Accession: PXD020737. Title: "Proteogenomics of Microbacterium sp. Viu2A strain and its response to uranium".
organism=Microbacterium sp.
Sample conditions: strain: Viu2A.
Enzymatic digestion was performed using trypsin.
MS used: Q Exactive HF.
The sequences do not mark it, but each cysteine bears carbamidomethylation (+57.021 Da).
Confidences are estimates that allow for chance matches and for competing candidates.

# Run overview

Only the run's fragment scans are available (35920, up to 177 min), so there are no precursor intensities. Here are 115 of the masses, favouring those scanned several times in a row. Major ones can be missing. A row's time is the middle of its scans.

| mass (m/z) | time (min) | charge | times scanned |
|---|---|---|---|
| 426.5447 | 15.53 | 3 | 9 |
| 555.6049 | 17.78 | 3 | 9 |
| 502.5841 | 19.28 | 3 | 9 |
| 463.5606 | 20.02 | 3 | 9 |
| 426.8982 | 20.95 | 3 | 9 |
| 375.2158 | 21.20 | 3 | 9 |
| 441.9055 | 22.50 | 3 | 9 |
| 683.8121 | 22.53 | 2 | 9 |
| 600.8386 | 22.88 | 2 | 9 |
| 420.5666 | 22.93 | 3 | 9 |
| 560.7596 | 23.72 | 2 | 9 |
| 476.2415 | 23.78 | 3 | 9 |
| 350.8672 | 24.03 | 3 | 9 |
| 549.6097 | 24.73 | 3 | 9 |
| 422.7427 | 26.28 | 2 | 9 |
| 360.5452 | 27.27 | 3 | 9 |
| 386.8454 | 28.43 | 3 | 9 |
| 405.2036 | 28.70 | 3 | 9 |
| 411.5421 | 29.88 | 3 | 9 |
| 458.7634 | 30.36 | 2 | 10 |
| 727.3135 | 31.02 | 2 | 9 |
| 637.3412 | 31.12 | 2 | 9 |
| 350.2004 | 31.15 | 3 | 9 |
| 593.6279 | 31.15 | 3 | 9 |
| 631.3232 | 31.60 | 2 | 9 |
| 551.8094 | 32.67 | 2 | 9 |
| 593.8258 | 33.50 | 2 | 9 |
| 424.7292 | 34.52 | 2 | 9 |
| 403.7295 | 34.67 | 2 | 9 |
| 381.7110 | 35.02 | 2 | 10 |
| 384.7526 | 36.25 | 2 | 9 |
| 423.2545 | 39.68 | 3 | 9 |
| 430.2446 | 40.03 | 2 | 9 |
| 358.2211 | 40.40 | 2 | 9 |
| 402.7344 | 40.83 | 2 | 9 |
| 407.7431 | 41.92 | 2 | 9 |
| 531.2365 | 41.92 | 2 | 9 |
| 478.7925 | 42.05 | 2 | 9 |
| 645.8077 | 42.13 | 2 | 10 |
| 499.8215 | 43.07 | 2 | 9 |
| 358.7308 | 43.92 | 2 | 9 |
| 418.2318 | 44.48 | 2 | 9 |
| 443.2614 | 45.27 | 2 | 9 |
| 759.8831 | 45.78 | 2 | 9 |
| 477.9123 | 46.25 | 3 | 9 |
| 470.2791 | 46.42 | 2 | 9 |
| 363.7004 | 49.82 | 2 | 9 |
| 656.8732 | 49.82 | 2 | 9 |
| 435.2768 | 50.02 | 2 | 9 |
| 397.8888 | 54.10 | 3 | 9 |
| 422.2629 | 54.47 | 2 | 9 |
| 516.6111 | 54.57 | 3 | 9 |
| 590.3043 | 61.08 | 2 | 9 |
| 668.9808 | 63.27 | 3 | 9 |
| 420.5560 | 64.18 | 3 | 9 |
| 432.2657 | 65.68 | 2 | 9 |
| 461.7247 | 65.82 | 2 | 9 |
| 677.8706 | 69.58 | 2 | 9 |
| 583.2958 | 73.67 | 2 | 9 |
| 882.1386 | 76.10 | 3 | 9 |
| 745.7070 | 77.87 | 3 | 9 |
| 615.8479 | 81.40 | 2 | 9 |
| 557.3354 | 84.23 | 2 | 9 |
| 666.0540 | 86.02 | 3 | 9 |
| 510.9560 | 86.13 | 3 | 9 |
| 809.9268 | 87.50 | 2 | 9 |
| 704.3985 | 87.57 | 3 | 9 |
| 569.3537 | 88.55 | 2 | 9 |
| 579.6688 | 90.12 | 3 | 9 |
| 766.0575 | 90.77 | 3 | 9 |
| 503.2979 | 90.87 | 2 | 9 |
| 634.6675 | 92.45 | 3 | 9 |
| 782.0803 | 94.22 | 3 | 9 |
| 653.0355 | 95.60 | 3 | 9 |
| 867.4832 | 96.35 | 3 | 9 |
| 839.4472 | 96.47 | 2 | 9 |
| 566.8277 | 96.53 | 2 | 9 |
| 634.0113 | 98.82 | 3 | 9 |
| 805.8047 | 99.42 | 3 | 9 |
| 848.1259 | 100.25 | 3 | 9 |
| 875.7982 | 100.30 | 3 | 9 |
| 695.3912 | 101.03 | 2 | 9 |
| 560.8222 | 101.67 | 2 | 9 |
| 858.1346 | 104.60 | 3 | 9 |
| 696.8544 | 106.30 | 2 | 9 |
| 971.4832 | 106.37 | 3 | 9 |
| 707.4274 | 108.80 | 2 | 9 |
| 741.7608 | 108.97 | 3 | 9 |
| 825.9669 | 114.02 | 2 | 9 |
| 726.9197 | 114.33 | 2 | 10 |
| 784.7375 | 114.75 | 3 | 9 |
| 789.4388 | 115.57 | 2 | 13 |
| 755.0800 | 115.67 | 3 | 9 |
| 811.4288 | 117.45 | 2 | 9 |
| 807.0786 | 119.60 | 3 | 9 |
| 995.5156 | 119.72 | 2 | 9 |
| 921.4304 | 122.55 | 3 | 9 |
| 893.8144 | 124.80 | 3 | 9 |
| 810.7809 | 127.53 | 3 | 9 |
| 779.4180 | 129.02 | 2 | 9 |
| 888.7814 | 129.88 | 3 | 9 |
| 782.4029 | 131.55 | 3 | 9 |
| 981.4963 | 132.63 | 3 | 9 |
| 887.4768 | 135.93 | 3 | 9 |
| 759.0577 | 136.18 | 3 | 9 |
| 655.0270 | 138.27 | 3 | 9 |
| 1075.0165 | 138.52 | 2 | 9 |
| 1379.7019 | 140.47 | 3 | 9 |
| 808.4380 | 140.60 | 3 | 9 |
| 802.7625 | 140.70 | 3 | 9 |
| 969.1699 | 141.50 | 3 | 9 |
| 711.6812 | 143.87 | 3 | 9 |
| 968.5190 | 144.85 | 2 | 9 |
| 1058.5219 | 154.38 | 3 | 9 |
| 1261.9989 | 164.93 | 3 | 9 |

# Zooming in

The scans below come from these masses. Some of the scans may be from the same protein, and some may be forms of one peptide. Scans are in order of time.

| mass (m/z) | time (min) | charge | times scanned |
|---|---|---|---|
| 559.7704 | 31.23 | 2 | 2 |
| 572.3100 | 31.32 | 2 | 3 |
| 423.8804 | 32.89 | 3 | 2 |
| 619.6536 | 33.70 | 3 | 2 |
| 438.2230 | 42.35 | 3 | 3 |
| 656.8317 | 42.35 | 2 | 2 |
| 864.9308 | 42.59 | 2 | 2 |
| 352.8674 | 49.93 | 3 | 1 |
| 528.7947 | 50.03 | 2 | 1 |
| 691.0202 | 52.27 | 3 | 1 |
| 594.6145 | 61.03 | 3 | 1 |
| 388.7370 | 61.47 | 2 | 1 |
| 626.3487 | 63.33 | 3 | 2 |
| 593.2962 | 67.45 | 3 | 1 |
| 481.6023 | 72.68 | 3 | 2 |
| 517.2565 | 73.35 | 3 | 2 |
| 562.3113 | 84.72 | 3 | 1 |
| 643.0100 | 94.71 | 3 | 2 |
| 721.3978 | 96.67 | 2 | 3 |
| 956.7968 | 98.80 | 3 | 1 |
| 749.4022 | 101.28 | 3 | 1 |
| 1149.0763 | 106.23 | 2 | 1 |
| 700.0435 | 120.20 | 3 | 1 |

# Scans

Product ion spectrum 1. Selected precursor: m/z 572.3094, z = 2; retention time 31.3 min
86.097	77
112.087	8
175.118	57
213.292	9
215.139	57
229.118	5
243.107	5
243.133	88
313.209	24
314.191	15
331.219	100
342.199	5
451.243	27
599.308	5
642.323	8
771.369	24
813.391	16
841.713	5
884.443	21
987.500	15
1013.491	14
First choice: IEIENVDRR [0.99]
Protein: Elongation factor P (efp, A0ACD4BA82, Microbacterium maritypicum)
Matched peaks: 175.12 -> y1, 331.22 -> y2, 451.24 -> y7²⁺, 243.13 -> b2, 599.31 -> b5, 813.39 -> b7, 313.21 -> y2-H2O, 314.19 -> y2-NH3, 642.32 -> y5-NH3, 771.37 -> y6-NH3, 1013.49 -> y8-NH3, 215.14 -> a2, 86.10 -> immonium L/I, 112.09 -> immonium R-NH3

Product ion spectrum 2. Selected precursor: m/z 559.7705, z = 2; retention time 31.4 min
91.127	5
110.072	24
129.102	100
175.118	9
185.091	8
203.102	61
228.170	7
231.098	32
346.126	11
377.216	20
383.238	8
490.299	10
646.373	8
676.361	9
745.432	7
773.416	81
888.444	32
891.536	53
First choice: TEDPDALTTR [0.99]
Protein: Mannitol-1-phosphate 5-dehydrogenase (mtlD, A0A4Y4B8U3, Microbacterium maritypicum)
Matched peaks: 175.12 -> y1, 377.22 -> y3, 490.30 -> y4, 676.36 -> y6, 773.42 -> y7, 888.44 -> y8, 231.10 -> b2, 346.13 -> b3, 203.10 -> a2

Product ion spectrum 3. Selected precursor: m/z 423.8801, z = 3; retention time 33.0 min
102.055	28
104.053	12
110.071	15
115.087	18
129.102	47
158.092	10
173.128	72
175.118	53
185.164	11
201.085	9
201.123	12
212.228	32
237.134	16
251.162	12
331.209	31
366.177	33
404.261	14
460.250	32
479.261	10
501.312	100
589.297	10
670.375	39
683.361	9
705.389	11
First choice: VHEIMAEEGVR [0.99]
Protein: Pyruvate kinase (pyk, A0AAD4A091, Microbacterium maritypicum)
Matched peaks: 175.12 -> y1, 331.21 -> y3, 460.25 -> y4, 589.30 -> y5, 237.13 -> b2, 366.18 -> b3, 479.26 -> b4, 158.09 -> y1-NH3, 102.06 -> immonium E, 104.05 -> immonium M, 110.07 -> immonium H

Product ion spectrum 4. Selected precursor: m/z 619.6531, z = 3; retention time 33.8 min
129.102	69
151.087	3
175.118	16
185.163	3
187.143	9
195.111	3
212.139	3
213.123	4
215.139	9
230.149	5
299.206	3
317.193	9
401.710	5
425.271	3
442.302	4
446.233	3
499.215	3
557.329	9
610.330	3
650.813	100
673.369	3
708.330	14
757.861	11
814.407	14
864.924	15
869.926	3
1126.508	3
First choice: KTLVDPNATDEAREAAR [0.99]
Protein: Small ribosomal subunit protein uS14 (rpsN, A0A147F112, Microbacterium testaceum)
Matched peaks: 175.12 -> y1, 317.19 -> y3, 446.23 -> y4, 673.37 -> y6, 401.71 -> y7²⁺, 650.81 -> y12²⁺, 708.33 -> y13²⁺, 757.86 -> y14²⁺, 814.41 -> y15²⁺, 864.92 -> y16²⁺, 230.15 -> b2, 442.30 -> b4, 557.33 -> b5, 212.14 -> b2-H2O, 213.12 -> b2-NH3, 425.27 -> b4-NH3, 187.14 -> int(TL-CO), 215.14 -> int(TL), 499.22 -> int(PNATD)

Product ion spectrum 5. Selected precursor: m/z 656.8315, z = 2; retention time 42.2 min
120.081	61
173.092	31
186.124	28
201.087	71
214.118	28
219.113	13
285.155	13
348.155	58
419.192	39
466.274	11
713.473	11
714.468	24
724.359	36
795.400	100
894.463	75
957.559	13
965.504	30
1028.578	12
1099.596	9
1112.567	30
First choice: AEFAVAEEYRK [0.99]
Protein: Sugar ABC transporter ATP-binding protein (gguA, A0ACD4BAS7, Microbacterium maritypicum)
Matched peaks: 466.27 -> y3, 724.36 -> y5, 795.40 -> y6, 894.46 -> y7, 965.50 -> y8, 1112.57 -> y9, 201.09 -> b2, 348.16 -> b3, 419.19 -> b4, 173.09 -> a2, 219.11 -> int(FA), 120.08 -> immonium F

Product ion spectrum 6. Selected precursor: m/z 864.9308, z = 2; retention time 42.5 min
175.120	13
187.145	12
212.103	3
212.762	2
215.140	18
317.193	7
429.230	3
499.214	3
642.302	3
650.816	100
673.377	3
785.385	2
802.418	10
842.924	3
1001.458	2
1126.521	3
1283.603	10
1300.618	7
Relative to scan 4, this peptide measures about 128.09 Da lighter. The peaks in common include that scan's y1, y3, y6 and y12²⁺. Shifted by that mass: that scan's b5 to 429.23 (b4 here).
First choice: TLVDPNATDEAREAAR [0.90]
Protein: Small ribosomal subunit protein uS14 (rpsN, A0A147F112, Microbacterium testaceum)
Matched peaks: 175.12 -> y1, 317.19 -> y3, 673.38 -> y6, 802.42 -> y7, 1300.62 -> y12, 650.82 -> y12²⁺, 215.14 -> b2, 429.23 -> b4, 1283.60 -> b12, 785.39 -> y7-NH3, 1001.46 -> y9-NH3, 642.30 -> y12-NH3²⁺, 187.15 -> a2, 212.10 -> int(PN), 499.21 -> int(PNATD)

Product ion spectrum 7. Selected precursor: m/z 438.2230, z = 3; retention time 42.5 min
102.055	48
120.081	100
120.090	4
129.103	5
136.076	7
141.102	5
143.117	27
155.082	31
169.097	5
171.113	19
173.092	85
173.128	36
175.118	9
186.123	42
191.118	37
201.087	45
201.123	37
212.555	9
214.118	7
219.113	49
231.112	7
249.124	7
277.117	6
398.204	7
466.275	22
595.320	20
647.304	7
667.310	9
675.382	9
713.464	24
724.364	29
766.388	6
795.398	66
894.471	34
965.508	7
Same neutral mass as scan 5, at another charge and at about the same time. Recurring here: that scan's b2, y3, y5, y6, y7 and y8.
First choice: AEFAVAEEYRK [0.99]
Protein: Sugar ABC transporter ATP-binding protein (gguA, A0ACD4BAS7, Microbacterium maritypicum)
Matched peaks: 466.28 -> y3, 595.32 -> y4, 724.36 -> y5, 795.40 -> y6, 398.20 -> y6²⁺, 894.47 -> y7, 965.51 -> y8, 201.09 -> b2, 129.10 -> y1-H2O, 173.09 -> a2, 143.12 -> int(AV-CO), 171.11 -> int(AV), 191.12 -> int(FA-CO), 219.11 -> int(FA), 249.12 -> int(EF-CO), 277.12 -> int(EF), 102.06 -> immonium E, 120.08 -> immonium F, 136.08 -> immonium Y

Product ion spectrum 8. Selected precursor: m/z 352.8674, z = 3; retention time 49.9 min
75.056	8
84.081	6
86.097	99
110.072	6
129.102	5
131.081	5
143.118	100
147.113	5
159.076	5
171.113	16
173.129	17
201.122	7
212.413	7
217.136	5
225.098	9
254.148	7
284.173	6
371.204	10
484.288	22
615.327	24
First choice: GIASIMISHK [0.99]
Protein: Sugar ABC transporter ATP-binding protein (gguA, A0ACD4BAS7, Microbacterium maritypicum)
Matched peaks: 147.11 -> y1, 284.17 -> y2, 371.20 -> y3, 484.29 -> y4, 615.33 -> y5, 171.11 -> b2, 129.10 -> y1-H2O, 143.12 -> a2, 131.08 -> int(AS-CO), 159.08 -> int(AS), 173.13 -> int(SI-CO), 201.12 -> int(SI), 225.10 -> int(SH), 84.08 -> immonium K-NH3, 86.10 -> immonium L/I, 110.07 -> immonium H

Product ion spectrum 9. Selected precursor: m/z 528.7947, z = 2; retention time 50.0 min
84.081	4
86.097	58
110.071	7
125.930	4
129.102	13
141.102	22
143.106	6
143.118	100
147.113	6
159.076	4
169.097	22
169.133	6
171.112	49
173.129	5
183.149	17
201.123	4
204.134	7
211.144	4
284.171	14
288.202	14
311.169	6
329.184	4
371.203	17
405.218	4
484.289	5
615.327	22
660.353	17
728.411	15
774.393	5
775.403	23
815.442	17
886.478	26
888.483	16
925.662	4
Same neutral mass as scan 8, at another charge and at about the same time. Recurring here: scan 8's b2, y1, y2, y3, y4 and y5.
First choice: GIASIMISHK [0.90]
Protein: Sugar ABC transporter ATP-binding protein (gguA, A0ACD4BAS7, Microbacterium maritypicum)
Matched peaks: 147.11 -> y1, 284.17 -> y2, 371.20 -> y3, 484.29 -> y4, 615.33 -> y5, 728.41 -> y6, 815.44 -> y7, 886.48 -> y8, 171.11 -> b2, 329.18 -> b4, 129.10 -> y1-H2O, 311.17 -> b4-H2O, 143.12 -> a2, 159.08 -> int(AS), 173.13 -> int(SI-CO), 201.12 -> int(SI), 84.08 -> immonium K-NH3, 86.10 -> immonium L/I, 110.07 -> immonium H

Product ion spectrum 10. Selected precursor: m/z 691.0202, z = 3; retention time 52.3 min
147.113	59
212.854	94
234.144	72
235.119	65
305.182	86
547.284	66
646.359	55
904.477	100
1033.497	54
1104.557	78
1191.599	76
First choice: VGDKFVPHSAEGAAATLDASK [0.90]
Protein: Phosphate ABC transporter substrate-binding protein PstS (pstS, A0ACD4B4D9, Microbacterium maritypicum)
Matched peaks: 147.11 -> y1, 234.14 -> y2, 305.18 -> y3, 904.48 -> y10, 1033.50 -> y11, 1104.56 -> y12, 1191.60 -> y13, 547.28 -> b5, 646.36 -> b6, 235.12 -> int(PH)

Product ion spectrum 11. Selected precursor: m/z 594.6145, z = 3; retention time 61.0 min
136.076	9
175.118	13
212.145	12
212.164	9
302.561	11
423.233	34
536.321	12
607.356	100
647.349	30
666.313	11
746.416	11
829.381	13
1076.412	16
First choice: MASEHEYGNGVAIFTR [0.90]
Protein: CoA-acylating methylmalonate-semialdehyde dehydrogenase (NMQ05_15970, A0ACD4B5F0, Microbacterium maritypicum)
Matched peaks: 175.12 -> y1, 423.23 -> y3, 536.32 -> y4, 607.36 -> y5, 1076.41 -> b10, 746.42 -> y7-NH3, 136.08 -> immonium Y

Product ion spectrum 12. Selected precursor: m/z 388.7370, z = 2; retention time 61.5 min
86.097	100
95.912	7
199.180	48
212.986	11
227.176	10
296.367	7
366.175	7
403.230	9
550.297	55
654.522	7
First choice: IIAGFQK [0.60] / anything else [0.40]
Protein: ABC transporter substrate-binding protein (MTE01_11760, A0A4Y3QJA6, Microbacterium testaceum), if the peptide is right
Matched peaks: 550.30 -> y5, 227.18 -> b2, 199.18 -> a2, 86.10 -> immonium L/I

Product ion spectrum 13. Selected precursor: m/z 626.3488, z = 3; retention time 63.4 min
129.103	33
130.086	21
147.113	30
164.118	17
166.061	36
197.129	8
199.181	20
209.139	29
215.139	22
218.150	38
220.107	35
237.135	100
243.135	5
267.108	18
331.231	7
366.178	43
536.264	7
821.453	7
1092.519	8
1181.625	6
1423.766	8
First choice: VHEIMAEEGVRVPVIAK [0.90]
Protein: Pyruvate kinase (pyk, A0AAD4A091, Microbacterium maritypicum)
Matched peaks: 147.11 -> y1, 218.15 -> y2, 331.23 -> y3, 237.14 -> b2, 366.18 -> b3, 129.10 -> y1-H2O, 130.09 -> y1-NH3, 209.14 -> a2, 197.13 -> int(VP), 215.14 -> int(EI-CO), 243.14 -> int(EI), 267.11 -> int(HE)

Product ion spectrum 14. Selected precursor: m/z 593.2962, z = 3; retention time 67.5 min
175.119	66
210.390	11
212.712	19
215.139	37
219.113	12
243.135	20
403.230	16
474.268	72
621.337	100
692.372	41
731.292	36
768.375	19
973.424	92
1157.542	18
First choice: IEEGRTDGDLAFAIDR [0.90]
Protein: Phosphate ABC transporter substrate-binding protein PstS (pstS, A0ACD4B4D9, Microbacterium maritypicum)
Matched peaks: 175.12 -> y1, 403.23 -> y3, 474.27 -> y4, 621.34 -> y5, 692.37 -> y6, 768.38 -> y14²⁺, 243.14 -> b2, 973.42 -> b9, 1157.54 -> b11, 215.14 -> a2, 219.11 -> int(AF)

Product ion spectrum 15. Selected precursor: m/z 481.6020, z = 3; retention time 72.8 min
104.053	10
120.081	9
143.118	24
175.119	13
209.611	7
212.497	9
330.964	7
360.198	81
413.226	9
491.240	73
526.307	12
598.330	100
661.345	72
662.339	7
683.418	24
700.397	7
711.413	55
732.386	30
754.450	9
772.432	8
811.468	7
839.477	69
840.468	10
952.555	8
First choice: RGEVVGIAGLMGAGR [0.99]
Protein: Sugar ABC transporter ATP-binding protein (gguA, A0ACD4BAS7, Microbacterium maritypicum)
Matched peaks: 175.12 -> y1, 360.20 -> y4, 491.24 -> y5, 661.35 -> y7, 732.39 -> y8, 598.33 -> b6, 711.41 -> b7, 839.48 -> b9, 952.56 -> b10, 683.42 -> a7, 104.05 -> immonium M

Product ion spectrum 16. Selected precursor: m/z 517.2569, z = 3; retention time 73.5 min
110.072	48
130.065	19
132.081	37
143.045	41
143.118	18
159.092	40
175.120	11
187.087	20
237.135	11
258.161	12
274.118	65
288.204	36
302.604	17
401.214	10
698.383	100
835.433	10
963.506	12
First choice: DWWVQHPTVPER [0.90]
Protein: Sugar ABC transporter ATP-binding protein (gguA, A0ACD4BAS7, Microbacterium maritypicum)
Matched peaks: 175.12 -> y1, 401.21 -> y3, 698.38 -> y6, 835.43 -> y7, 963.51 -> y8, 274.12 -> a2, 110.07 -> immonium H, 159.09 -> immonium W

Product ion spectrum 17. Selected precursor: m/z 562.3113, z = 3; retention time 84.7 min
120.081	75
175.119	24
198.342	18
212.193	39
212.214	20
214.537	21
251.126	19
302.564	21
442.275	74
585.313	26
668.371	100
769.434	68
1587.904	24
First choice: SRIPMIAFTPEPGIR [0.90]
Protein: Pyruvate kinase (pyk, A0AAD4A091, Microbacterium maritypicum)
Matched peaks: 175.12 -> y1, 442.28 -> y4, 668.37 -> y6, 585.31 -> b5, 769.43 -> b7, 120.08 -> immonium F

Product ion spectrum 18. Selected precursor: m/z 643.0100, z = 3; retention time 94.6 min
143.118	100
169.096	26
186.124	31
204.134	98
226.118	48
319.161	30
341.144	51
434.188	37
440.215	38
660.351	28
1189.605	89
First choice: GLPQDVKPGDFLLIDDGK [0.90]
Protein: Pyruvate kinase (pyk, A0AAD4A091, Microbacterium maritypicum)
Matched peaks: 204.13 -> y2, 319.16 -> y3, 434.19 -> y4, 660.35 -> y6, 1189.61 -> y11, 186.12 -> y2-H2O, 143.12 -> a2, 226.12 -> int(PQ), 341.14 -> int(PQD), 440.22 -> int(PQDV)

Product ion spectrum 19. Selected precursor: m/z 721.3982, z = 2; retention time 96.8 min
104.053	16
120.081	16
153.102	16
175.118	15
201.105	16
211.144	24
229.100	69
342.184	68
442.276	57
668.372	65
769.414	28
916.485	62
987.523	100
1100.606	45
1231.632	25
Compared with scan 17, the neutral mass is about 243.13 Da lighter. The peaks in common include that scan's y1, y4 and y6. Moved by the same mass: scan 17's b5 to 342.18 (b3 here).
First choice: IPMIAFTPEPGIR [0.75] / IPMLAFTPEPGIR [0.25]
The I/L forms fit the peaks equally well.
Protein: Pyruvate kinase (pyk, A0AAD4A091, Microbacterium maritypicum)
Matched peaks for the first candidate: 175.12 -> y1, 442.28 -> y4, 668.37 -> y6, 769.41 -> y7, 916.49 -> y8, 987.52 -> y9, 1100.61 -> y10, 211.14 -> b2, 342.18 -> b3, 201.11 -> int(PM-CO), 229.10 -> int(PM), 104.05 -> immonium M, 120.08 -> immonium F

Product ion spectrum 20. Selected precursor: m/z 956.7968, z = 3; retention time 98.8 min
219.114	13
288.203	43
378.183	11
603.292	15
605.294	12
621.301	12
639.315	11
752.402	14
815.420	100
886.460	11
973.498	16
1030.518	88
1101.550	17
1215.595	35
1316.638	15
First choice: AFFTTAISAEGQDAAATNAGSAPISDDLR [0.90]
Protein: Phosphate ABC transporter substrate-binding protein PstS (pstS, A0ACD4B4D9, Microbacterium maritypicum)
Matched peaks: 288.20 -> y2, 605.29 -> y5, 815.42 -> y7, 886.46 -> y8, 973.50 -> y9, 1030.52 -> y10, 1101.55 -> y11, 1215.60 -> y12, 1316.64 -> y13, 219.11 -> b2, 639.32 -> b6, 752.40 -> b7, 621.30 -> b6-H2O

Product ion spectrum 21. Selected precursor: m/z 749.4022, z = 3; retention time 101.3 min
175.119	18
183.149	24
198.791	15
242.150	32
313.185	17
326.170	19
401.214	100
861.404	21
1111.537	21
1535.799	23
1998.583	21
First choice: IQATSPIPLDVHLMITDPER [0.90]
Protein: Ribulose-phosphate 3-epimerase (rpe, A0AAD3X522, Microbacterium maritypicum)
Matched peaks: 175.12 -> y1, 401.21 -> y3, 861.40 -> y7, 1111.54 -> y9, 1535.80 -> y13, 242.15 -> b2, 313.19 -> b3, 326.17 -> int(PLD)

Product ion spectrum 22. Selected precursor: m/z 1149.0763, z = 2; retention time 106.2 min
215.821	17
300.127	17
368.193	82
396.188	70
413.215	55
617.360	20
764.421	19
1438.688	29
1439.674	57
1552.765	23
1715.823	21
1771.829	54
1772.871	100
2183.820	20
First choice: GGQGLIGYIDSSQAADFSAVNVK [0.90]
Protein: Phosphate ABC transporter substrate-binding protein PstS (pstS, A0ACD4B4D9, Microbacterium maritypicum)
Matched peaks: 617.36 -> y6, 764.42 -> y7, 1438.69 -> y14, 1771.83 -> y17, 300.13 -> b4, 413.22 -> b5, 396.19 -> b5-NH3

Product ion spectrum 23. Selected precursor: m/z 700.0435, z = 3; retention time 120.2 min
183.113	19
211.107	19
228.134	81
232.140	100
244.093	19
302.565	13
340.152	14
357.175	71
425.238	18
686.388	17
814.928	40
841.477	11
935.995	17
First choice: LNEIEQIADEITIIRDGR [0.90]
Protein: Sugar ABC transporter ATP-binding protein (gguA, A0ACD4BAS7, Microbacterium maritypicum)
Matched peaks: 232.14 -> y2, 686.39 -> y12²⁺, 814.93 -> y14²⁺, 936.00 -> y16²⁺, 228.13 -> b2, 357.18 -> b3, 211.11 -> b2-NH3, 340.15 -> b3-NH3, 244.09 -> int(NE)

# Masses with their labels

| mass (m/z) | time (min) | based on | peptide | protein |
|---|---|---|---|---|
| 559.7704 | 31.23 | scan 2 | TEDPDALTTR | mtlD |
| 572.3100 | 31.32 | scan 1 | IEIENVDRR | efp |
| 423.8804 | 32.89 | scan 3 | VHEIMAEEGVR | pyk |
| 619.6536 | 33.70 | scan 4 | KTLVDPNATDEAREAAR | rpsN |
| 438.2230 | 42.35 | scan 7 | AEFAVAEEYRK | gguA |
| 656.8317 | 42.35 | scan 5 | AEFAVAEEYRK | gguA |
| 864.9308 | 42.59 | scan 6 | TLVDPNATDEAREAAR | rpsN |
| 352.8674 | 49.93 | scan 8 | GIASIMISHK | gguA |
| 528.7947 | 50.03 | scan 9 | GIASIMISHK | gguA |
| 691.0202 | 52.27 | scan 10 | VGDKFVPHSAEGAAATLDASK | pstS |
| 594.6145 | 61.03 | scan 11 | MASEHEYGNGVAIFTR | CoA-acylating methylmalonate-semialdehyde dehydrogenase (A0ACD4B5F0) |
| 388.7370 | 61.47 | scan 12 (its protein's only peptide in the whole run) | IIAGFQK (uncertain) | ABC transporter substrate-binding protein (A0A4Y3QJA6), if the peptide is right (rests on one peptide) |
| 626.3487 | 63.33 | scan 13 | VHEIMAEEGVRVPVIAK | pyk |
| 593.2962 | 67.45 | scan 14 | IEEGRTDGDLAFAIDR | pstS |
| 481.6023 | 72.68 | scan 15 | RGEVVGIAGLMGAGR | gguA |
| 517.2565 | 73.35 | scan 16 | DWWVQHPTVPER | gguA |
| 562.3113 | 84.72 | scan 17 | SRIPMIAFTPEPGIR | pyk |
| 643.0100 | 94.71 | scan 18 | GLPQDVKPGDFLLIDDGK | pyk |
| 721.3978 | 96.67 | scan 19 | IPMIAFTPEPGIR (I or L uncertain) | pyk |
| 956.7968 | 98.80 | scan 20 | AFFTTAISAEGQDAAATNAGSAPISDDLR | pstS |
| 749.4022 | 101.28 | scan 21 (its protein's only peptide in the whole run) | IQATSPIPLDVHLMITDPER | rpe (rests on one peptide) |
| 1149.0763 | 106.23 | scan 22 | GGQGLIGYIDSSQAADFSAVNVK | pstS |
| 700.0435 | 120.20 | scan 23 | LNEIEQIADEITIIRDGR | gguA |

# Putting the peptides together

- Scans 3, 13, 17, 18 and 19: 5 peptides of Pyruvate kinase (pyk, A0AAD4A091, Microbacterium maritypicum). These scans cover residues 110-127, 201-217 and 388-402 of its 482 residues.
- Scans 4 and 6: 2 peptides of Small ribosomal subunit protein uS14 (rpsN, A0A147F112, Microbacterium testaceum). These scans cover residues 29-45 of its 101 residues.
- Scans 5, 7, 8, 9, 15, 16 and 23: 5 peptides of Sugar ABC transporter ATP-binding protein (gguA, A0ACD4BAS7, Microbacterium maritypicum). These scans cover residues 193-220, 266-277, 289-303 and 383-393 of its 513 residues.
- Scans 10, 14, 20 and 22: 4 peptides of Phosphate ABC transporter substrate-binding protein PstS (pstS, A0ACD4B4D9, Microbacterium maritypicum). These scans cover residues 237-296 and 329-357 of its 368 residues.